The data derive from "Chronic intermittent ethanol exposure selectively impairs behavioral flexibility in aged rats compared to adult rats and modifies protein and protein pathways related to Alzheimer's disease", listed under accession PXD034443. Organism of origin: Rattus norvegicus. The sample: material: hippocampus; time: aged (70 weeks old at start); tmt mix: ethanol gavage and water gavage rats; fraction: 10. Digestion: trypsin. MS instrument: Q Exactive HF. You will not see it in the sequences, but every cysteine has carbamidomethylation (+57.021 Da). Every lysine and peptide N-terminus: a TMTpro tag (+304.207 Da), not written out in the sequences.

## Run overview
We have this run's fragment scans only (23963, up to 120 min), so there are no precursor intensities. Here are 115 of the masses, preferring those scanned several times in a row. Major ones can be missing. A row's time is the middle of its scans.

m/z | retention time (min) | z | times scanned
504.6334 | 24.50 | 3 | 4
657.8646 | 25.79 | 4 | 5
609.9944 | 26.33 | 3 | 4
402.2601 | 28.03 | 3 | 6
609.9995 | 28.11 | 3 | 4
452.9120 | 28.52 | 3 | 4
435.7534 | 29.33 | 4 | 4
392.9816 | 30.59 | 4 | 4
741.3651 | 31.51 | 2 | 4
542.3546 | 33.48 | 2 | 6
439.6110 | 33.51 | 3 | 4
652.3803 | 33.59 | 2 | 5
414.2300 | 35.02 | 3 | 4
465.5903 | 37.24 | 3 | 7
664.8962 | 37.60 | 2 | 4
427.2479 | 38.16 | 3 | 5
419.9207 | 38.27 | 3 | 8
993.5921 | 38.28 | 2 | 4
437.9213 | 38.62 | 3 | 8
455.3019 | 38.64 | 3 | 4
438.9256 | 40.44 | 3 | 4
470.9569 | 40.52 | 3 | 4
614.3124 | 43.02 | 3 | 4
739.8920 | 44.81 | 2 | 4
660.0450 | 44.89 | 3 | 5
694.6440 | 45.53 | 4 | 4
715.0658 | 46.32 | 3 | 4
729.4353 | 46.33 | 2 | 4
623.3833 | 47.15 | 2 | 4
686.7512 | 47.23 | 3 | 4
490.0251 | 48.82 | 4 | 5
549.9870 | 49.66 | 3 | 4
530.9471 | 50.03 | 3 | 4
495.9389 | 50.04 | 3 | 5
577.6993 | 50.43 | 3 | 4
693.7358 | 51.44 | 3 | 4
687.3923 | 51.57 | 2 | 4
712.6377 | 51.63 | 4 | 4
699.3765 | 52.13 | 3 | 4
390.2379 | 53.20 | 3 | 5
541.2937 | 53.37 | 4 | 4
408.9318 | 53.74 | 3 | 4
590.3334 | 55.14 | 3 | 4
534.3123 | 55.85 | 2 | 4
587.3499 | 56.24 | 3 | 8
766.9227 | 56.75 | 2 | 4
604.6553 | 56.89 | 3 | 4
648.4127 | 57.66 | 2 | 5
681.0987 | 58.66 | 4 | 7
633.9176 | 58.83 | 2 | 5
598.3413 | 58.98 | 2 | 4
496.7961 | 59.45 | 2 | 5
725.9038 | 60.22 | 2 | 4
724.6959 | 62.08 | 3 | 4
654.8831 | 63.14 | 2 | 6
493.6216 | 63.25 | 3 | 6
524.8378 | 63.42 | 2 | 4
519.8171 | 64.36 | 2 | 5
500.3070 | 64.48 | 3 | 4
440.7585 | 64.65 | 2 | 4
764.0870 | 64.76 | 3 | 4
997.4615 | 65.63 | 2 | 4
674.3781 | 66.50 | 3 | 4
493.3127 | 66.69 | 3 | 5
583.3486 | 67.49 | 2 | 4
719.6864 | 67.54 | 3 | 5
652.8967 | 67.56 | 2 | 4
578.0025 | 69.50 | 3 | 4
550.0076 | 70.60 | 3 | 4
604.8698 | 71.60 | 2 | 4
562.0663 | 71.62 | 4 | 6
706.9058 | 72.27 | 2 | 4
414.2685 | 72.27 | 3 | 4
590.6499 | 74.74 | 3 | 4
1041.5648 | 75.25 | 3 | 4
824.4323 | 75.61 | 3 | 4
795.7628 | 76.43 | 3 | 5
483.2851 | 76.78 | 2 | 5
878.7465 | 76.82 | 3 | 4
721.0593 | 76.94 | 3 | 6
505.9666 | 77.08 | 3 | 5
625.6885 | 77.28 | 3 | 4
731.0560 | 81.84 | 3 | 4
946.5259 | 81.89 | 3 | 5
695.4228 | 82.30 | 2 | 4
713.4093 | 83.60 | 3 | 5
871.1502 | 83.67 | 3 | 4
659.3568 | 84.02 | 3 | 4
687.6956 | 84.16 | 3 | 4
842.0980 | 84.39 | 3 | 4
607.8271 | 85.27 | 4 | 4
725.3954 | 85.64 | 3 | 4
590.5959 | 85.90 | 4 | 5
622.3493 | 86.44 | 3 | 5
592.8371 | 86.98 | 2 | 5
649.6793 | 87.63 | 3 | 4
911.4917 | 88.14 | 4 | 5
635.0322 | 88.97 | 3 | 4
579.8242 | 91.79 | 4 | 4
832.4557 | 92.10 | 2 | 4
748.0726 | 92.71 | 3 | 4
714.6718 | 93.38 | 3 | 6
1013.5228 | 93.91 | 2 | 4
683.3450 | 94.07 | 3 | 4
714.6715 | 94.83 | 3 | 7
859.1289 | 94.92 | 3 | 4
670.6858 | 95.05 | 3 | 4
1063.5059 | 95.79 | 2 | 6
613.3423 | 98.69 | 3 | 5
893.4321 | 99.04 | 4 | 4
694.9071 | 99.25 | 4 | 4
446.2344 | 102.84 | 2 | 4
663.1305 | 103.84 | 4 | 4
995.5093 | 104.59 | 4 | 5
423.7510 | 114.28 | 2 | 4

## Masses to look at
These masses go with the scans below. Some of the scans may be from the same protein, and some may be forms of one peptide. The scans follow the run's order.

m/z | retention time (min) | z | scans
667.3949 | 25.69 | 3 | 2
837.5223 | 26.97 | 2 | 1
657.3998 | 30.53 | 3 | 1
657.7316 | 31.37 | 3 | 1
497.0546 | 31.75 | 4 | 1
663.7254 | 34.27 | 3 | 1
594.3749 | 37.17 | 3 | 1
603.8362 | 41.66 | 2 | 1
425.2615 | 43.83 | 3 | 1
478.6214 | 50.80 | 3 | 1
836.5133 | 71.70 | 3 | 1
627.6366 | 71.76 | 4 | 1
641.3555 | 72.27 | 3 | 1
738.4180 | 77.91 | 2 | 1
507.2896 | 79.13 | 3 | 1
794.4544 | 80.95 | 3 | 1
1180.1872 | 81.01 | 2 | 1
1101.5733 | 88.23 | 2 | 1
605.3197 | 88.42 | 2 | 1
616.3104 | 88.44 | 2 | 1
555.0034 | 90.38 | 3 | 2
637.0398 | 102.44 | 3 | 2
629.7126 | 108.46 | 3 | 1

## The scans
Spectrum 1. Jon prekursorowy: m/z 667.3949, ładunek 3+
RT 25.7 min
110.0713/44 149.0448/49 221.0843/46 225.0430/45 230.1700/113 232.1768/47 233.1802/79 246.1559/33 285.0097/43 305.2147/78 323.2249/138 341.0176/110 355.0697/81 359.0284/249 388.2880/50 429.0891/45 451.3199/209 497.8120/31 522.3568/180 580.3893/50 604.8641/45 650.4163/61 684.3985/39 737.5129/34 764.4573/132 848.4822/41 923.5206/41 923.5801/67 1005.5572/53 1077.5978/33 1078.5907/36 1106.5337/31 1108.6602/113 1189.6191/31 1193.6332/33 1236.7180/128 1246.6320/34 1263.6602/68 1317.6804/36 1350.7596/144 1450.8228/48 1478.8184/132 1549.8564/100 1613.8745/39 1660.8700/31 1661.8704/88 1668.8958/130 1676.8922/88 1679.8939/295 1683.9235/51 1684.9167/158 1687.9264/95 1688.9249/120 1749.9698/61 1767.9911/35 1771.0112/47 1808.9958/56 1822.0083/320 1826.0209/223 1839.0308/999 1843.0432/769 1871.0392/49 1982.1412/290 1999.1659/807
Putative peptide: KGEANQNQAK
Confidence: 99%
Protein: Ribosome-binding protein 1 (Rrbp1, F1M853)
Fragment matches:
ion	m/z
cleaved tag	305.2147
y(1)	451.3199
b(4)++	497.8120
y(2)	522.3568
y(3)	650.4163
b(1)	737.5129
y(4)	764.4573
b(3)	923.5801
y(7)	1077.5978
b(5)	1108.6602
y(8)-NH3	1189.6191
b(6)	1236.7180
y(9)-NH3	1246.6320
y(9)	1263.6602
b(7)	1350.7596
a(8)	1450.8228
b(8)	1478.8184
b(9)	1549.8564

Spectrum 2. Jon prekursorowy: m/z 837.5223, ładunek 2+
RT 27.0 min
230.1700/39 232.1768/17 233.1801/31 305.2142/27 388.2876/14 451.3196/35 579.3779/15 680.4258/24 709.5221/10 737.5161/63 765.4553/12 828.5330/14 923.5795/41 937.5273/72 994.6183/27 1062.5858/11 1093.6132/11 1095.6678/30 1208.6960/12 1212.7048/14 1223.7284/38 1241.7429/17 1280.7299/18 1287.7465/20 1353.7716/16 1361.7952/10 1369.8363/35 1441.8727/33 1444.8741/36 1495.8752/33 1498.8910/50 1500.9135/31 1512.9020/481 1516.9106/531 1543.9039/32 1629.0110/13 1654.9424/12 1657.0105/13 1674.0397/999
Putative peptide: KGEATQK
Confidence: 90%
Protein: Ribosome-binding protein 1 (Rrbp1, F1M853)
Fragment matches:
ion	m/z
cleaved tag	305.2142
y(1)	451.3196
y(2)	579.3779
y(3)	680.4258
a(1)	709.5221
b(1)	737.5161
b(3)	923.5795
y(6)	937.5273
b(4)	994.6183
b(5)	1095.6678
b(6)	1223.7284
p	1674.0397

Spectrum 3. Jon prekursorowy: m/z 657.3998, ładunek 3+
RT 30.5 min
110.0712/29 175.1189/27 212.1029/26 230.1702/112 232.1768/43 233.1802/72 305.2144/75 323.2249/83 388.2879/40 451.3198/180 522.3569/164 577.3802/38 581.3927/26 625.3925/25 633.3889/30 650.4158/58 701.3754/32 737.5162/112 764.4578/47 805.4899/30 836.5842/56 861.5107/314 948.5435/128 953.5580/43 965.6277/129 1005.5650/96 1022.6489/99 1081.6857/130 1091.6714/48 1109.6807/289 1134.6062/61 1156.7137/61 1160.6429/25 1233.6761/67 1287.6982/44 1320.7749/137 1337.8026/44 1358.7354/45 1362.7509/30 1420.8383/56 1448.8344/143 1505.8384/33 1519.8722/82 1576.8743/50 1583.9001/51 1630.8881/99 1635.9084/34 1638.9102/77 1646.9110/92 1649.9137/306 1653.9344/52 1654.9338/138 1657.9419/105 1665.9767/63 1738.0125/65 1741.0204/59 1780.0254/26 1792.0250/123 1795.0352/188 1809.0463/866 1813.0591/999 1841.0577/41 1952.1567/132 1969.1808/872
Putative peptide: KVEGSPNQAK
Confidence: 99%
Protein: Ribosome-binding protein 1 (Rrbp1, F1M853)
Fragment matches:
ion	m/z
cleaved tag	305.2144
y(1)	451.3198
y(2)	522.3569
y(3)-NH3	633.3889
y(3)	650.4158
b(1)	737.5162
y(4)	764.4578
b(2)	836.5842
y(5)	861.5107
y(6)	948.5435
b(3)	965.6277
y(7)	1005.5650
b(4)	1022.6489
a(5)	1081.6857
b(5)-H2O	1091.6714
b(5)	1109.6807
y(8)	1134.6062
y(9)	1233.6761
b(7)	1320.7749
a(8)	1420.8383
b(8)	1448.8344
b(9)	1519.8722

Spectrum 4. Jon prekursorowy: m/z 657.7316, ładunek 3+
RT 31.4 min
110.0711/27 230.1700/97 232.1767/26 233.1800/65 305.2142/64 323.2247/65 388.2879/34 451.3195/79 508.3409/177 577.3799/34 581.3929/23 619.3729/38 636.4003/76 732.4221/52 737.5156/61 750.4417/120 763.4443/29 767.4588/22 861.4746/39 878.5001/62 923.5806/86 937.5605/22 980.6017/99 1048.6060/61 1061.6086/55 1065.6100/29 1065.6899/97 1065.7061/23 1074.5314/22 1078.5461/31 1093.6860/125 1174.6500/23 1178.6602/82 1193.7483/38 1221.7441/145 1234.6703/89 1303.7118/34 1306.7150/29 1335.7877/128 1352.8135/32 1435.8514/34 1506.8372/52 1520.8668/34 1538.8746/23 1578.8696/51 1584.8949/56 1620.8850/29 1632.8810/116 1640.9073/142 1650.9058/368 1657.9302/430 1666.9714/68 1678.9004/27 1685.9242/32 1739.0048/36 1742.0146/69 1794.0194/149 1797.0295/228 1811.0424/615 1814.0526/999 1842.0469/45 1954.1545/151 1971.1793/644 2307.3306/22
Putative peptide: KGEGLQNQGK
Confidence: 99%
Protein: Ribosome-binding protein 1 (Rrbp1, F1M853)
Fragment matches:
ion	m/z
cleaved tag	305.2142
y(1)	451.3195
y(2)	508.3409
y(3)-NH3	619.3729
y(3)	636.4003
b(8)++	732.4221
b(1)	737.5156
y(4)	750.4417
y(5)-NH3	861.4746
y(5)	878.5001
b(3)	923.5806
b(4)	980.6017
y(7)	1048.6060
a(5)	1065.6899
b(5)	1093.6860
a(6)	1193.7483
b(6)	1221.7441
y(9)	1234.6703
b(7)	1335.7877
b(9)	1520.8668
p	1971.1793

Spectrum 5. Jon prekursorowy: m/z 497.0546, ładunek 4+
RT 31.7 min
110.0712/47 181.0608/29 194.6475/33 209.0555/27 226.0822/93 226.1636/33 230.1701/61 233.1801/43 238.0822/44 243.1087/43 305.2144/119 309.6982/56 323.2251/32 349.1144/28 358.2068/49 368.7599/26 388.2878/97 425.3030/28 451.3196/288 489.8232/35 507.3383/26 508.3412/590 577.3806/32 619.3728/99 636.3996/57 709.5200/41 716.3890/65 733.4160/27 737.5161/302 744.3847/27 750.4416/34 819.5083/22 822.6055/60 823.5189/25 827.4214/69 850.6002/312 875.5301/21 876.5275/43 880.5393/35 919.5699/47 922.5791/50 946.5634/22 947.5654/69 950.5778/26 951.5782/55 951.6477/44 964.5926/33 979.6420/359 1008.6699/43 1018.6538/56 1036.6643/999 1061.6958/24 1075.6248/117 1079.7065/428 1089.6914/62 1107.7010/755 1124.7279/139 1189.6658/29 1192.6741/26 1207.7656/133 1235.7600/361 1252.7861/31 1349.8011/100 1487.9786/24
Putative peptide: KIEGAQNQGK
Confidence: 99%
Protein: Ribosome-binding protein 1 (Rrbp1, F1M853)
Fragment matches:
ion	m/z
y(1)++	226.1636
QN internal	243.1087
cleaved tag	305.2144
y(1)	451.3196
y(2)	508.3412
y(3)-NH3	619.3728
y(3)	636.3996
a(1)	709.5200
y(4)-NH3	733.4160
b(1)	737.5161
y(4)	750.4416
a(2)	822.6055
b(2)	850.6002
a(3)	951.6477
b(3)	979.6420
a(4)	1008.6699
b(4)-H2O	1018.6538
b(4)	1036.6643
a(5)	1079.7065
b(5)-H2O	1089.6914
b(5)	1107.7010
a(6)	1207.7656
b(6)	1235.7600
b(7)	1349.8011

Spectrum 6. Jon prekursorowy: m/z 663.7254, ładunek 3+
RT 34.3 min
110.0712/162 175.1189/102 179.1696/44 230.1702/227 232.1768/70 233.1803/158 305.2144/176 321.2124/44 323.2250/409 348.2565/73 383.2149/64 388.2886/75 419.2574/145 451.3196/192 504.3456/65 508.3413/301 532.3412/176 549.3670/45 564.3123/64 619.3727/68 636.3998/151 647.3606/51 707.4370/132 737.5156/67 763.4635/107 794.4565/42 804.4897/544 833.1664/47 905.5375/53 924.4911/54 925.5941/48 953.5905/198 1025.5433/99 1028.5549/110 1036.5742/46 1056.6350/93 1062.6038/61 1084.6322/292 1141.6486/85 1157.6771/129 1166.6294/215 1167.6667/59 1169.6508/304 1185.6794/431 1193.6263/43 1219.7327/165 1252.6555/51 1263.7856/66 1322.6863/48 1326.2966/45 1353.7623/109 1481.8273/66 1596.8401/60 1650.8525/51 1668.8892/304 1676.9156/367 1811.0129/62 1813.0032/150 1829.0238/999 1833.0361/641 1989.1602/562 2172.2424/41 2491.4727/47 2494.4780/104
Putative peptide: KSEMTPAQGK
Confidence: 99%
Protein: Ribosome-binding protein 1 (Rrbp1, F1M853)
Fragment matches:
ion	m/z
cleaved tag	305.2144
y(1)	451.3196
y(2)	508.3413
y(3)-NH3	619.3727
y(3)	636.3998
y(4)	707.4370
b(1)	737.5156
y(5)	804.4897
y(6)	905.5375
a(3)	925.5941
b(3)	953.5905
y(7)	1036.5742
a(4)	1056.6350
b(4)	1084.6322
a(5)	1157.6771
b(5)-H2O	1167.6667
b(5)	1185.6794
y(9)	1252.6555
b(7)	1353.7623
b(8)	1481.8273
p	1989.1602

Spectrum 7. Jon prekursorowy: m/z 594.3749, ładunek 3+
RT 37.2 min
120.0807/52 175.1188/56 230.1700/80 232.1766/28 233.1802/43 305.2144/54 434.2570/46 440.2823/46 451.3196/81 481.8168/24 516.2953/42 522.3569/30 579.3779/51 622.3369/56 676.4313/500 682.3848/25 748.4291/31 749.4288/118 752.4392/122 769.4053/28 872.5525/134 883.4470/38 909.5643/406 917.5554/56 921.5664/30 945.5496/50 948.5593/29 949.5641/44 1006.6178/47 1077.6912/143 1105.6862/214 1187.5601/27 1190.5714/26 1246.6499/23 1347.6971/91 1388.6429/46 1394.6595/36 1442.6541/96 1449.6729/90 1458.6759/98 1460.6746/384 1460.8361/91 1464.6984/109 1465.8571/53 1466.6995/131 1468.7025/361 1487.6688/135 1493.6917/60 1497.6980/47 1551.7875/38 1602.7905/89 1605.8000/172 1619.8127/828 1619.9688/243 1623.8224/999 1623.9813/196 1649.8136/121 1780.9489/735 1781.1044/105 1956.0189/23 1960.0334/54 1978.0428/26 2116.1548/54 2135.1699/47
Putative peptide: GKDPVPGAK
Confidence: 99%
Protein: WD repeat-containing protein 91 (Wdr91, B2RYI0)
Fragment matches:
ion	m/z
cleaved tag	305.2144
y(1)	451.3196
y(2)	522.3569
y(3)	579.3779
y(4)	676.4313
y(6)	872.5525
b(3)	909.5643
b(4)	1006.6178
a(5)	1077.6912
b(5)	1105.6862
p	1781.1044

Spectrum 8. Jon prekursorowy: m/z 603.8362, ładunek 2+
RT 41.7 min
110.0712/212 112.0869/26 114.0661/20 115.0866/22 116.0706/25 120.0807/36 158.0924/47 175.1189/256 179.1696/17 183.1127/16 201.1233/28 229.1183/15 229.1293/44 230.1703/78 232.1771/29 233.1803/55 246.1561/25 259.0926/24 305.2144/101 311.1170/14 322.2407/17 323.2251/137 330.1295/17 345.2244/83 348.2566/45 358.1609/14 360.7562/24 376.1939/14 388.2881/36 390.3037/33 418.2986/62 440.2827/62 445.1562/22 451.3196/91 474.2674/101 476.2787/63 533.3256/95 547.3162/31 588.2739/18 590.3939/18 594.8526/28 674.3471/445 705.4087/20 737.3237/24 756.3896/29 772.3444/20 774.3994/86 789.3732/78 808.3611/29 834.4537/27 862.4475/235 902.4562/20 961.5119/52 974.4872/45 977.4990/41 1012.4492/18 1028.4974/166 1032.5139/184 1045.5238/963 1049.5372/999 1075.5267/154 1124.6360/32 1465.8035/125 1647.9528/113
Putative peptide: LDAEEVAR
Confidence: 99%
Protein: NADPH:adrenodoxin oxidoreductase, mitochondrial (Fdxr, P56522)
Fragment matches:
ion	m/z
Imm-R-NH3	112.0869
y(1)-NH3	158.0924
y(1)	175.1189
y(2)-NH3	229.1293
y(2)	246.1561
cleaved tag	305.2144
AEE internal	330.1295
y(3)	345.2244
EEV internal	358.1609
a(1)	390.3037
b(1)	418.2986
DAEE internal	445.1562
y(4)	474.2674
b(2)	533.3256
y(6)	674.3471
y(7)-NH3	772.3444
y(7)	789.3732
a(5)	834.4537
b(5)	862.4475
b(6)	961.5119

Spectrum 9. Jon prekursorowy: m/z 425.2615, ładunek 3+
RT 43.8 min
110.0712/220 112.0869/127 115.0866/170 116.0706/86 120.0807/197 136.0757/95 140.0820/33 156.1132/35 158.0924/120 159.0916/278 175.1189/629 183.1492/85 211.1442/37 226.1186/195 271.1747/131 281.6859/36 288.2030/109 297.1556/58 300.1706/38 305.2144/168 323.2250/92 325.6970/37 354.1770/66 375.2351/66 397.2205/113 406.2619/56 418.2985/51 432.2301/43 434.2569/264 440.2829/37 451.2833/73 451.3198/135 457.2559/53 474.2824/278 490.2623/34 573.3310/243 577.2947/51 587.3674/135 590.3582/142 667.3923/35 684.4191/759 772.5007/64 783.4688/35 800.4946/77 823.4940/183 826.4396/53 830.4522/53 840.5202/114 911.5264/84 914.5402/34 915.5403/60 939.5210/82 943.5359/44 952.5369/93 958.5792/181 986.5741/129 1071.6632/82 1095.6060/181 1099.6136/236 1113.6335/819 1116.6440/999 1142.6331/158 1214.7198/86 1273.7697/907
Putative peptide: ERPIWLR
Confidence: 99%
Protein: General transcription factor IIE subunit 1 (Gtf2e1, A6IR94)
Fragment matches:
ion	m/z
Imm-R-NH3	112.0869
y(1)-NH3	158.0924
Imm-W	159.0916
y(1)	175.1189
y(2)-NH3	271.1747
y(2)	288.2030
cleaved tag	305.2144
PIW internal	397.2205
a(1)	406.2619
b(1)	434.2569
y(3)-NH3	457.2559
y(3)	474.2824
b(2)-NH3	573.3310
y(4)	587.3674
b(2)	590.3582
y(5)-NH3	667.3923
y(5)	684.4191
a(4)	772.5007
b(4)-NH3	783.4688
b(4)	800.4946
y(6)-NH3	823.4940
y(6)	840.5202
a(5)	958.5792
b(5)	986.5741
p	1273.7697

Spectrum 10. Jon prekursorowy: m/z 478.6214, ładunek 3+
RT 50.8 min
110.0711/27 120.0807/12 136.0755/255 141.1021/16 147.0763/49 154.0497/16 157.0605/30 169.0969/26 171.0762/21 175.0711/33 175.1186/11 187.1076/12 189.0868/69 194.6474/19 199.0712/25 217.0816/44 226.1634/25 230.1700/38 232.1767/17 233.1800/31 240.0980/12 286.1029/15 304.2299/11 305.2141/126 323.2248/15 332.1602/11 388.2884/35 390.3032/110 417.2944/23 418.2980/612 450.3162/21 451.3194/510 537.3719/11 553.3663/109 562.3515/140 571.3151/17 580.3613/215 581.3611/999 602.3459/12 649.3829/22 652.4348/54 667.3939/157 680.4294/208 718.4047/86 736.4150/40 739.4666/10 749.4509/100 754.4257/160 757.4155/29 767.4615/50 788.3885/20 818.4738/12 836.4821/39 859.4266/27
Putative peptide: LYVSSEK
Confidence: 99%
Protein: GTPase activating protein and VPS9 domains 1 (Gapvd1, D4A022)
Fragment matches:
ion	m/z
Imm-Y	136.0755
SS-CO internal	147.0763
SS-H2O internal	157.0605
VS-H2O internal	169.0969
SS internal	175.0711
VS internal	187.1076
SE-CO internal	189.0868
SE-H2O internal	199.0712
SE internal	217.0816
y(1)++	226.1634
cleaved tag	305.2141
a(1)	390.3032
b(1)	418.2980
y(1)	451.3194
a(2)	553.3663
y(2)-H2O	562.3515
y(2)	580.3613
b(2)	581.3611
y(3)-H2O	649.3829
a(3)	652.4348
y(3)	667.3939
b(3)	680.4294
y(4)-H2O	736.4150
a(4)	739.4666
b(4)-H2O	749.4509
y(4)	754.4257
b(4)	767.4615
b(5)-H2O	836.4821

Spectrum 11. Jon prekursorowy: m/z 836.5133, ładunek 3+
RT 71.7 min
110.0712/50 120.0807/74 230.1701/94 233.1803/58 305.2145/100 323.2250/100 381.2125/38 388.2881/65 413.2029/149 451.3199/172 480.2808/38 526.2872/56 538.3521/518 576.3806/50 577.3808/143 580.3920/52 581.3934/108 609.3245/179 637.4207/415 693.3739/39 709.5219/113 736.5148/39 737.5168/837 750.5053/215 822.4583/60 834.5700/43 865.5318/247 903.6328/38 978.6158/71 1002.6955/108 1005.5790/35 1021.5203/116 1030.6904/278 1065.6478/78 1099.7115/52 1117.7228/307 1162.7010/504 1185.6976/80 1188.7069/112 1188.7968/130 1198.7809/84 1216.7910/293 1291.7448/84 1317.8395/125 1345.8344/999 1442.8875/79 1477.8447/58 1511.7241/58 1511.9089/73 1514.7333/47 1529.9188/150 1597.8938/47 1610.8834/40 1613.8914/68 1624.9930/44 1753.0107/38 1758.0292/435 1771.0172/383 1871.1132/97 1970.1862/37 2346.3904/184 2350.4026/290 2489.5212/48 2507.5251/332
Putative peptide: KPPVSVEPSLDIVSK
Confidence: 99%
Protein: Ribosome-binding protein 1 (Rrbp1, F1M853)
Fragment matches:
ion	m/z
cleaved tag	305.2145
PPVS internal	381.2125
SVEP internal	413.2029
y(1)	451.3199
PPVSV internal	480.2808
PSLDI internal	526.2872
y(2)	538.3521
PPVSVE internal	609.3245
y(3)	637.4207
a(1)	709.5219
b(1)	737.5168
y(4)	750.5053
b(2)	834.5700
y(5)	865.5318
a(3)	903.6328
y(6)	978.6158
a(4)	1002.6955
b(4)	1030.6904
y(7)	1065.6478
b(5)-H2O	1099.7115
b(5)	1117.7228
y(8)	1162.7010
a(6)	1188.7968
b(6)-H2O	1198.7809
b(6)	1216.7910
y(9)	1291.7448
a(7)	1317.8395
b(7)	1345.8344
b(8)	1442.8875
y(11)	1477.8447
b(9)-H2O	1511.9089
b(9)	1529.9188
b(10)-H2O	1624.9930
y(14)-H2O	1753.0107
b(11)	1758.0292
y(14)	1771.0172
b(12)	1871.1132
b(13)	1970.1862
p	2507.5251

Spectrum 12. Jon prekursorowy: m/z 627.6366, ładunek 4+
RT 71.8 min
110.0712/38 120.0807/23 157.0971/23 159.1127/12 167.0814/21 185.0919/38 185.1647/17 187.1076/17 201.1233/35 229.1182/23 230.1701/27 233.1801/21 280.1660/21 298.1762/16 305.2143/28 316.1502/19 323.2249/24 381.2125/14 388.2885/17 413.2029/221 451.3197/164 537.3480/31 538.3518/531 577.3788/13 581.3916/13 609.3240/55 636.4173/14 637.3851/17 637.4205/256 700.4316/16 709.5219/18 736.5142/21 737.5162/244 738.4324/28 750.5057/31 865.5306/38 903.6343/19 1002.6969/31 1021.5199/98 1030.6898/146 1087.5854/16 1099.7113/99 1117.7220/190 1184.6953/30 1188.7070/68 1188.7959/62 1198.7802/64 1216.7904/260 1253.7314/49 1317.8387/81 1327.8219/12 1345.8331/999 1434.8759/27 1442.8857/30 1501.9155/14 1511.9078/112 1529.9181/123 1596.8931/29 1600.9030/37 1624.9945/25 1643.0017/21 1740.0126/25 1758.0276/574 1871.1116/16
The same neutral mass as scan 11, in a different charge state and at about the same time. Recurring here: that scan's b(9), b(11), b(12), y(1), y(2), y(3), y(4) and y(5).
Putative peptide: KPPVSVEPSLDIVSK
Confidence: 99%
Protein: Ribosome-binding protein 1 (Rrbp1, F1M853)
Fragment matches:
ion	m/z
PS-CO internal	157.0971
VS-CO internal	159.1127
PS-H2O internal	167.0814
PS internal	185.0919
VS internal	187.1076
SL internal	201.1233
VE internal	229.1182
PSL-H2O internal	280.1660
PSL internal	298.1762
cleaved tag	305.2143
SVE internal	316.1502
PPVS internal	381.2125
SVEP internal	413.2029
y(1)	451.3197
y(2)	538.3518
PPVSVE internal	609.3240
y(3)	637.4205
a(1)	709.5219
b(1)	737.5162
y(4)	750.5057
y(5)	865.5306
a(3)	903.6343
a(4)	1002.6969
b(4)	1030.6898
b(5)-H2O	1099.7113
b(5)	1117.7220
a(6)	1188.7959
b(6)-H2O	1198.7802
b(6)	1216.7904
a(7)	1317.8387
b(7)-H2O	1327.8219
b(7)	1345.8331
b(8)	1442.8857
a(9)	1501.9155
b(9)-H2O	1511.9078
b(9)	1529.9181
b(10)-H2O	1624.9945
b(10)	1643.0017
b(11)-H2O	1740.0126
b(11)	1758.0276
b(12)	1871.1116

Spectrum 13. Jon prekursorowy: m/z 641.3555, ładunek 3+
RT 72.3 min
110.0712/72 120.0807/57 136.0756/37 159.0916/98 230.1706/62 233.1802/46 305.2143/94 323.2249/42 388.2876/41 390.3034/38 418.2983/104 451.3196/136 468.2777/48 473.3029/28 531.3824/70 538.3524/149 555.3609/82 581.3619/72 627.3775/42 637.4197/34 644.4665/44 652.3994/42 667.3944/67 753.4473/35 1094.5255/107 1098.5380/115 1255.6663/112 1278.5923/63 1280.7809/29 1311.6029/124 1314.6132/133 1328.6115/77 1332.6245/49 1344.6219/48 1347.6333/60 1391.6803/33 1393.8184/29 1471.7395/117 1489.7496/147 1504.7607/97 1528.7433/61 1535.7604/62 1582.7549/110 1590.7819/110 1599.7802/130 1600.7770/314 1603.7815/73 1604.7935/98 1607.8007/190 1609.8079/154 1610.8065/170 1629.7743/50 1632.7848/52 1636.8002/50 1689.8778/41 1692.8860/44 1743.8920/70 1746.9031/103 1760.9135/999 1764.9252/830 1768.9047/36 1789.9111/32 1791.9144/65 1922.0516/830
Putative peptide: ILIANTGMDTDK with a sodium ion in place of a proton (+21.982 Da) (unlocalised)
Confidence: 40%
Protein: T-complex protein 1 subunit beta (Cct2, Q5XIM9), if the peptide is right
Fragment matches:
ion	m/z
cleaved tag	305.2143
a(1)	390.3034
b(1)	418.2983
y(1)	451.3196
b(2)	531.3824
b(3)	644.4665
y(3)	667.3944
b(9)	1255.6663
y(9)	1278.5923
y(10)	1391.6803
b(11)	1471.7395
y(11)	1504.7607
p	1922.0516

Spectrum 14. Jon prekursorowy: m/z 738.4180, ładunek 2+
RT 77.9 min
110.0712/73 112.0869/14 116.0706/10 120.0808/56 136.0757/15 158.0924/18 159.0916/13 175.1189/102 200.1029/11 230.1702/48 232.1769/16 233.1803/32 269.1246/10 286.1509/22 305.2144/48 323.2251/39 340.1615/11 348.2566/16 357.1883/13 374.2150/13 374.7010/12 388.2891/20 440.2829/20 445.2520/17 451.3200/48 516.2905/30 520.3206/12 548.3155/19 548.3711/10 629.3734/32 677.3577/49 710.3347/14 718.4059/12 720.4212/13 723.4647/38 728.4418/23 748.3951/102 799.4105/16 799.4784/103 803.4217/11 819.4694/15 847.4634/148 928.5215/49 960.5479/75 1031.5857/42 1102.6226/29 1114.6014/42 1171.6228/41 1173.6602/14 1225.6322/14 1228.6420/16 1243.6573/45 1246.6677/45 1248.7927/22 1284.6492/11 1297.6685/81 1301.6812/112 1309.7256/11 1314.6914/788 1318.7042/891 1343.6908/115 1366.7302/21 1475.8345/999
Putative peptide: GWEAVLAAAQR
Confidence: 99%
Protein: Reticulophagy regulator 2 (Retreg2, Q3MHU5)
Fragment matches:
ion	m/z
Imm-R-NH3	112.0869
y(1)-NH3	158.0924
Imm-W	159.0916
y(1)	175.1189
y(2)-NH3	286.1509
cleaved tag	305.2144
y(3)-NH3	357.1883
y(3)	374.2150
y(4)	445.2520
y(5)	516.2905
a(2)	520.3206
b(2)	548.3155
y(6)	629.3734
b(3)	677.3577
y(7)	728.4418
b(4)	748.3951
y(8)	799.4784
a(5)	819.4694
b(5)	847.4634
y(9)	928.5215
b(6)	960.5479
b(7)	1031.5857
b(8)	1102.6226
y(10)	1114.6014
b(9)	1173.6602
p	1475.8345

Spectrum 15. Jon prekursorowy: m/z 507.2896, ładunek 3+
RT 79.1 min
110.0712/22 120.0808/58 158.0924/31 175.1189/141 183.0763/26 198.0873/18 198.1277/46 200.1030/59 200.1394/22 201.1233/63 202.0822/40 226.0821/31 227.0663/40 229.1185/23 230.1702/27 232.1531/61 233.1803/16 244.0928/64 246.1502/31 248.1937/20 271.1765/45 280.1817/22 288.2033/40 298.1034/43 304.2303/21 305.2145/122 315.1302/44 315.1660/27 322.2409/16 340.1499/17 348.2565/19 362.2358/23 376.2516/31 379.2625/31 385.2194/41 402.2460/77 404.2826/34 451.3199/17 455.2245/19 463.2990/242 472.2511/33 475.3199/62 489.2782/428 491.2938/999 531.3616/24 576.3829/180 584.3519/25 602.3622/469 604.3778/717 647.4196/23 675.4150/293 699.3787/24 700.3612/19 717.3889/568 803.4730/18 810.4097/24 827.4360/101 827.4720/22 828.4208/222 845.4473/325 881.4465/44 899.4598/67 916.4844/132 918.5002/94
Putative peptide: WIAQDLSNLR
Confidence: 99%
Protein: Prostamide/prostaglandin F synthase (Prxl2b, D3ZVR7)
Fragment matches:
ion	m/z
y(1)-NH3	158.0924
y(1)	175.1189
AQ internal	200.1030
LS internal	201.1233
SN internal	202.0822
DL internal	229.1185
QD internal	244.0928
y(2)-NH3	271.1765
y(2)	288.2033
cleaved tag	305.2145
AQD internal	315.1302
LSN internal	315.1660
y(3)-NH3	385.2194
y(3)	402.2460
a(1)	463.2990
y(4)-NH3	472.2511
y(4)	489.2782
b(1)	491.2938
a(2)	576.3829
y(5)-H2O	584.3519
y(5)	602.3622
b(2)	604.3778
a(3)	647.4196
b(3)	675.4150
y(6)-H2O	699.3787
y(6)-NH3	700.3612
y(6)	717.3889
b(4)	803.4730
y(7)-H2O	827.4360
y(7)-NH3	828.4208
y(7)	845.4473
y(8)-NH3	899.4598
y(8)	916.4844
b(5)	918.5002

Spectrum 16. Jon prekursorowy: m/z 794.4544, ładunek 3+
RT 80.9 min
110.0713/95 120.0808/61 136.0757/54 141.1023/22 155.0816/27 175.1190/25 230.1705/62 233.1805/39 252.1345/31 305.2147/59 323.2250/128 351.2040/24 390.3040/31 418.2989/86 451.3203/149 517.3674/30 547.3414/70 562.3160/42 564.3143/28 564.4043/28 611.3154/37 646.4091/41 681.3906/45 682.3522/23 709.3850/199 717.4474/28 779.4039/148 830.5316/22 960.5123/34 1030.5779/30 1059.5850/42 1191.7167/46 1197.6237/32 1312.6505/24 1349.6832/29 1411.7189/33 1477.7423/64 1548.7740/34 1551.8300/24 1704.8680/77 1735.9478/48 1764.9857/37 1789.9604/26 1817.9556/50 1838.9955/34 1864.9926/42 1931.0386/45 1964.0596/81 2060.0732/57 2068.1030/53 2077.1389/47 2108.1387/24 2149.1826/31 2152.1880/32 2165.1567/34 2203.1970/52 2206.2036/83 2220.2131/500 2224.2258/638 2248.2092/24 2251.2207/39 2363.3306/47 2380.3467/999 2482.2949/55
Putative peptide: LVEALCAEHQINLIK + a sodium ion in place of a proton (+21.982 Da) (site open)
Confidence: 90%
Protein: 40S ribosomal protein S12 (Rps12l4, A0A8I6ACY4)
Fragment matches:
ion	m/z
Imm-H	110.0713
cleaved tag	305.2147
a(1)	390.3040
b(1)	418.2989
y(1)	451.3203
b(2)	517.3674
y(2)	564.4043
b(3)	646.4091
b(4)	717.4474
b(5)	830.5316
b(9)	1349.6832
b(10)	1477.7423
y(10)	1551.8300
b(12)	1704.8680
y(12)	1735.9478
a(13)	1789.9604
b(13)	1817.9556
y(13)	1864.9926
b(14)	1931.0386
y(14)	1964.0596

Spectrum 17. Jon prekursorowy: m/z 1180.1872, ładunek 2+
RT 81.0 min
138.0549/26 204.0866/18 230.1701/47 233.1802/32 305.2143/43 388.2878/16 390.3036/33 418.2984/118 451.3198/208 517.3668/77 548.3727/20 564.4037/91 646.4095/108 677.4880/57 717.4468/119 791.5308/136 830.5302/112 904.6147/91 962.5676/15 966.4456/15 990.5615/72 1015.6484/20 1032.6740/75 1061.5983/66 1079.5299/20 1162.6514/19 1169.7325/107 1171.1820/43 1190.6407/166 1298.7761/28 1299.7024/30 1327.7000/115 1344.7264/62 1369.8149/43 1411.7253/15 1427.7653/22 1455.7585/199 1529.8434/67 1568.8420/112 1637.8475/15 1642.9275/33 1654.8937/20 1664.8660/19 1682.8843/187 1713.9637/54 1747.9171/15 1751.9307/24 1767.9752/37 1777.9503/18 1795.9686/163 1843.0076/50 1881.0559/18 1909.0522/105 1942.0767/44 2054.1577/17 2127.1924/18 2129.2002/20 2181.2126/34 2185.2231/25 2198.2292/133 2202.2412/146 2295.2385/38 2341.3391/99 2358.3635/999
Against scan 16, this peptide measures about 21.98 Da lighter. Shared peaks include that scan's b(1), b(2), b(3), b(4), b(5), y(1) and y(2). Shifted by that mass: that scan's b(9) to 1327.7000, b(10) to 1455.7585, b(12) to 1682.8843, b(13) to 1795.9686, b(14) to 1909.0522.
Putative peptide: LVEALCAEHQINLIK
Confidence: 99%
Protein: 40S ribosomal protein S12 (Rps12l4, A0A8I6ACY4)
Fragment matches:
ion	m/z
cleaved tag	305.2143
a(1)	390.3036
b(1)	418.2984
y(1)	451.3198
b(2)	517.3668
y(2)	564.4037
b(3)	646.4095
y(3)	677.4880
b(4)	717.4468
y(4)	791.5308
b(5)	830.5302
y(5)	904.6147
a(6)	962.5676
b(6)	990.5615
y(6)-NH3	1015.6484
y(6)	1032.6740
b(7)	1061.5983
a(8)	1162.6514
y(7)	1169.7325
p-H2O++	1171.1820
b(8)	1190.6407
y(8)	1298.7761
a(9)	1299.7024
b(9)	1327.7000
y(9)	1369.8149
a(10)	1427.7653
b(10)	1455.7585
y(10)	1529.8434
b(11)	1568.8420
y(11)	1642.9275
a(12)	1654.8937
b(12)-H2O	1664.8660
b(12)	1682.8843
y(12)	1713.9637
a(13)	1767.9752
b(13)-H2O	1777.9503
b(13)	1795.9686
y(13)	1843.0076
a(14)	1881.0559
b(14)	1909.0522
y(14)	1942.0767

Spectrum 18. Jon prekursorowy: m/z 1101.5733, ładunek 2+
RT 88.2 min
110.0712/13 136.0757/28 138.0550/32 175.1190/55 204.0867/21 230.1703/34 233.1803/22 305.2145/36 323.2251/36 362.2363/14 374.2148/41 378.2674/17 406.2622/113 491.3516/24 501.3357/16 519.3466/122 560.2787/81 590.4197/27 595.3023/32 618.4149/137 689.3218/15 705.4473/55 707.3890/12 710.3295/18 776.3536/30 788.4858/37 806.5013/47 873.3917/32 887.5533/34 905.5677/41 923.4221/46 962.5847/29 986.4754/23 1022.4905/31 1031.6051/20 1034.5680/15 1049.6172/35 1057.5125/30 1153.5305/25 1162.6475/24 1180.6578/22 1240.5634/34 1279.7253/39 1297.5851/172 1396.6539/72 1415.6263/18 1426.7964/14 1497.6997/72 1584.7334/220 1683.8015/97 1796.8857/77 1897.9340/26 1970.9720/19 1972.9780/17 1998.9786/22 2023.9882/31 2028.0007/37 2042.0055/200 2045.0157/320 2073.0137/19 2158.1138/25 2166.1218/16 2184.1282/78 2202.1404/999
Putative peptide: TLVSTVGSMVFSEGEAQR
Confidence: 99%
Protein: Ribosome-binding protein 1 (Rrbp1, F1M853)
Fragment matches:
ion	m/z
y(1)	175.1190
cleaved tag	305.2145
y(3)	374.2148
a(1)	378.2674
b(1)	406.2622
a(2)	491.3516
b(2)-H2O	501.3357
b(2)	519.3466
y(5)	560.2787
a(3)	590.4197
b(3)	618.4149
y(6)	689.3218
b(4)	705.4473
y(7)	776.3536
b(5)-H2O	788.4858
b(5)	806.5013
b(6)-H2O	887.5533
b(6)	905.5677
y(8)	923.4221
b(7)	962.5847
y(9)	1022.4905
b(8)-H2O	1031.6051
b(8)	1049.6172
y(10)	1153.5305
b(9)-H2O	1162.6475
b(9)	1180.6578
y(11)	1240.5634
b(10)	1279.7253
y(12)	1297.5851
y(13)	1396.6539
b(11)	1426.7964
y(14)	1497.6997
y(15)	1584.7334
y(16)	1683.8015
y(17)	1796.8857
p	2202.1404

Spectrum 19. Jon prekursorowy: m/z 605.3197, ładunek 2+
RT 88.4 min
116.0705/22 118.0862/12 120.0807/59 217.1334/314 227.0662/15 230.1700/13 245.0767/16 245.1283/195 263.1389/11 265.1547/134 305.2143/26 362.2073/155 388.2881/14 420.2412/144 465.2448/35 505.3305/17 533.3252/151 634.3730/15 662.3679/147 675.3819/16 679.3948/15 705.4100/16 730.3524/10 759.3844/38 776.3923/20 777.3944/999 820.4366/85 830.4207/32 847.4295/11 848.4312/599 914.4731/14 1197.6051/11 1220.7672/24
Putative peptide: DLEDAPFV
Confidence: 99%
Protein: Transcription elongation factor A like 5 (Tceal5, M0RDJ7)
Fragment matches:
ion	m/z
y(1)	118.0862
Imm-F	120.0807
PF-CO internal	217.1334
ED-H2O internal	227.0662
ED internal	245.0767
PF internal	245.1283
y(2)	265.1547
cleaved tag	305.2143
y(3)	362.2073
b(1)	420.2412
a(2)	505.3305
b(2)	533.3252
a(3)	634.3730
b(3)	662.3679
b(4)-H2O	759.3844
b(4)	777.3944
a(5)	820.4366
b(5)-H2O	830.4207
b(5)	848.4312

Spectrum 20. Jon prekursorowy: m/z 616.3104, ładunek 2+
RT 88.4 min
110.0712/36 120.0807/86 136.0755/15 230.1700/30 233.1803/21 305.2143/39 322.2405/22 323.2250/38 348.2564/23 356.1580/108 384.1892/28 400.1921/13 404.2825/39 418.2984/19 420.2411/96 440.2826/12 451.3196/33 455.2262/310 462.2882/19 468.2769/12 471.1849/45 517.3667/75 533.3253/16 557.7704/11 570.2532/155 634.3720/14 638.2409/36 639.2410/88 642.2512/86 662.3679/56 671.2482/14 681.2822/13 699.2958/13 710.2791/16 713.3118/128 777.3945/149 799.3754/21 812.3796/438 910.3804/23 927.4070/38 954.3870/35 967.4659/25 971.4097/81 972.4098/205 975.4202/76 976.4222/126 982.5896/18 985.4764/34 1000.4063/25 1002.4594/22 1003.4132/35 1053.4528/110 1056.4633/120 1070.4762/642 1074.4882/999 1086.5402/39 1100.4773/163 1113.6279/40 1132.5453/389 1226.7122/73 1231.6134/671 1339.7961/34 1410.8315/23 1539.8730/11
Putative peptide: no reliable match

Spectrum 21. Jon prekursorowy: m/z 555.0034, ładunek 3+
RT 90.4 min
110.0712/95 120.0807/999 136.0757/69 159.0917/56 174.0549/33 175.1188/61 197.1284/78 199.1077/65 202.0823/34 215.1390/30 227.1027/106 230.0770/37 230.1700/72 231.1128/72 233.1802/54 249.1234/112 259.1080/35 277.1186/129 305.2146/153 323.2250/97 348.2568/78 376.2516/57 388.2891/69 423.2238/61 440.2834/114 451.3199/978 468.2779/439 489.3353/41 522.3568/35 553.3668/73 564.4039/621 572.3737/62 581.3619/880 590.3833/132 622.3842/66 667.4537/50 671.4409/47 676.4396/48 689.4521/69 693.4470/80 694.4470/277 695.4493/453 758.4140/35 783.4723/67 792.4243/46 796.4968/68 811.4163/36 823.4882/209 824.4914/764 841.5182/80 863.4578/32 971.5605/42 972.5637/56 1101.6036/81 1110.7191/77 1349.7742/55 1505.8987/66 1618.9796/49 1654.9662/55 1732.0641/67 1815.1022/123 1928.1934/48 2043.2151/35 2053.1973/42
Putative peptide: YLIEFELK
Confidence: 99%
Protein: GTPase activating protein and VPS9 domains 1 (Gapvd1, D4A022)
Fragment matches:
ion	m/z
Imm-F	120.0807
Imm-Y	136.0757
EF-CO internal	249.1234
EF-H2O internal	259.1080
EF internal	277.1186
cleaved tag	305.2146
a(1)	440.2834
y(1)	451.3199
b(1)	468.2779
a(2)	553.3668
y(2)	564.4039
b(2)	581.3619
b(3)-H2O	676.4396
y(3)	693.4470
b(3)	694.4470
b(4)	823.4882

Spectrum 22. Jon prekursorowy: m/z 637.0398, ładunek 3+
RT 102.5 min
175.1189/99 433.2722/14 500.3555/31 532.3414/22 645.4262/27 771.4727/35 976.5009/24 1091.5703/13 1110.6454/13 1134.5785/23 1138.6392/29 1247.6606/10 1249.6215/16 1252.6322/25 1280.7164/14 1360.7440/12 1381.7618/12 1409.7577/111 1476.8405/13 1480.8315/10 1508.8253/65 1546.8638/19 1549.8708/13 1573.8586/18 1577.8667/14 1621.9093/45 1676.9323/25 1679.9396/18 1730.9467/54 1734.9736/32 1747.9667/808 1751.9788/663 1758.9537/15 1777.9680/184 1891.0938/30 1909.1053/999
Putative peptide: QVLLSAAEAAEVILR with a sodium ion in place of a proton (+21.982 Da) (unlocalised)
Confidence: 90%
Protein: T-complex protein 1 subunit beta (Cct2, Q5XIM9)
Fragment matches:
ion	m/z
y(1)	175.1189
b(1)	433.2722
y(4)	500.3555
b(2)	532.3414
b(3)	645.4262
y(7)	771.4727
y(9)-NH3	976.5009
a(8)	1110.6454
y(11)-NH3	1134.5785
b(8)	1138.6392
y(12)-NH3	1247.6606
b(10)	1280.7164
y(13)-NH3	1360.7440
a(11)	1381.7618
b(11)	1409.7577
y(14)	1476.8405
a(12)	1480.8315
b(12)	1508.8253
b(13)	1621.9093
p	1909.1053

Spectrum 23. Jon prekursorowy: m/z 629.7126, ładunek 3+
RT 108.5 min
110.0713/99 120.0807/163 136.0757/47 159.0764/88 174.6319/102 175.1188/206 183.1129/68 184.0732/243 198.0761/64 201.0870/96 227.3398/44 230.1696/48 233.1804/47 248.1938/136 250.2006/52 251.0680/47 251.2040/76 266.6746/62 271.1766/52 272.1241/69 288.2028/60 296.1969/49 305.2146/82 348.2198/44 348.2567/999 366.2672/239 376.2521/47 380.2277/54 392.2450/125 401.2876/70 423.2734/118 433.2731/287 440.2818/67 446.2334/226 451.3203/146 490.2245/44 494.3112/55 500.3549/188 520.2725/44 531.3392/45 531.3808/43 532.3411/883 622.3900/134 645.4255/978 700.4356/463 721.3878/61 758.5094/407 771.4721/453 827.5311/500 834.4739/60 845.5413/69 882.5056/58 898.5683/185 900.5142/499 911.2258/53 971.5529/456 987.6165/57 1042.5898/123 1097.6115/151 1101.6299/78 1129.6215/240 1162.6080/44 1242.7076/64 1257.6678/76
Relative to scan 22, the neutral mass is about 21.98 Da lighter. Recurring here: that scan's b(1), b(2), b(3), y(1), y(4) and y(7).
Putative peptide: QVLLSAAEAAEVILR
Confidence: 99%
Protein: T-complex protein 1 subunit beta (Cct2, Q5XIM9)
Fragment matches:
ion	m/z
SA internal	159.0764
y(1)	175.1188
AE internal	201.0870
y(2)-NH3	271.1766
AAE internal	272.1241
y(2)	288.2028
cleaved tag	305.2146
y(3)	401.2876
b(1)	433.2731
y(4)	500.3549
b(2)	532.3411
b(3)	645.4255
y(6)	700.4356
b(4)	758.5094
y(7)	771.4721
b(5)-H2O	827.5311
b(5)	845.5413
y(8)-H2O	882.5056
b(6)-H2O	898.5683
y(8)	900.5142
y(9)	971.5529
b(7)	987.6165
y(10)	1042.5898
y(11)	1129.6215
y(12)	1242.7076

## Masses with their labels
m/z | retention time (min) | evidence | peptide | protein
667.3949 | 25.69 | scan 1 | KGEANQNQAK | Rrbp1
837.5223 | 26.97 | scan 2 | KGEATQK | Rrbp1
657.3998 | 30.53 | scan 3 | KVEGSPNQAK | Rrbp1
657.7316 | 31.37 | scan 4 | KGEGLQNQGK | Rrbp1
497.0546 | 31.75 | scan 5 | KIEGAQNQGK | Rrbp1
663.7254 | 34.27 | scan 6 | KSEMTPAQGK | Rrbp1
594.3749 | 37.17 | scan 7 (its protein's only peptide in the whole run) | GKDPVPGAK | Wdr91 (rests on one peptide)
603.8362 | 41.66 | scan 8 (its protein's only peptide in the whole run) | LDAEEVAR | Fdxr (rests on one peptide)
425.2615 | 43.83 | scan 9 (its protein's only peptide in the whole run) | ERPIWLR | Gtf2e1 (rests on one peptide)
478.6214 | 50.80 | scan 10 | LYVSSEK | Gapvd1
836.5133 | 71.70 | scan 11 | KPPVSVEPSLDIVSK | Rrbp1
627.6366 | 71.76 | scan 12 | KPPVSVEPSLDIVSK | Rrbp1
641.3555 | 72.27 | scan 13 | ILIANTGMDTDK + a sodium ion in place of a proton (+21.982 Da) (site open) (only a guess) | Cct2, if the peptide is right
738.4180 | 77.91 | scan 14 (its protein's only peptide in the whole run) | GWEAVLAAAQR | Retreg2 (rests on one peptide)
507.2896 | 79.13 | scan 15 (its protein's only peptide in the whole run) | WIAQDLSNLR | Prxl2b (rests on one peptide)
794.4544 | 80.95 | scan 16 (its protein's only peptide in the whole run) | LVEALCAEHQINLIK + a sodium ion in place of a proton (+21.982 Da) (site open) | Rps12l4 (rests on one peptide)
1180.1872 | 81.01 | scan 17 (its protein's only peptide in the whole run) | LVEALCAEHQINLIK | Rps12l4 (rests on one peptide)
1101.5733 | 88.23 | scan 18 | TLVSTVGSMVFSEGEAQR | Rrbp1
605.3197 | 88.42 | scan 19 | DLEDAPFV | Tceal5
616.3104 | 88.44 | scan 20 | not assigned | -
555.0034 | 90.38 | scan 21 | YLIEFELK | Gapvd1
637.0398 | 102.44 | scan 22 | QVLLSAAEAAEVILR and a sodium ion in place of a proton (+21.982 Da), position not fixed by the fragments | Cct2
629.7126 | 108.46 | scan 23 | QVLLSAAEAAEVILR | Cct2

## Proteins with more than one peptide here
- Scans 1, 2, 3, 4, 5, 6, 11, 12 and 18: 8 peptides of Ribosome-binding protein 1 (Rrbp1, F1M853). These scans cover residues 371-380, 391-407, 411-420, 631-640, 651-660, 702-719 and 1146-1160 of its 1453 residues.
- Scans 10 and 21: 2 peptides of GTPase activating protein and VPS9 domains 1 (Gapvd1, D4A022). These scans cover residues 18-24 and 155-162 of its 1457 residues.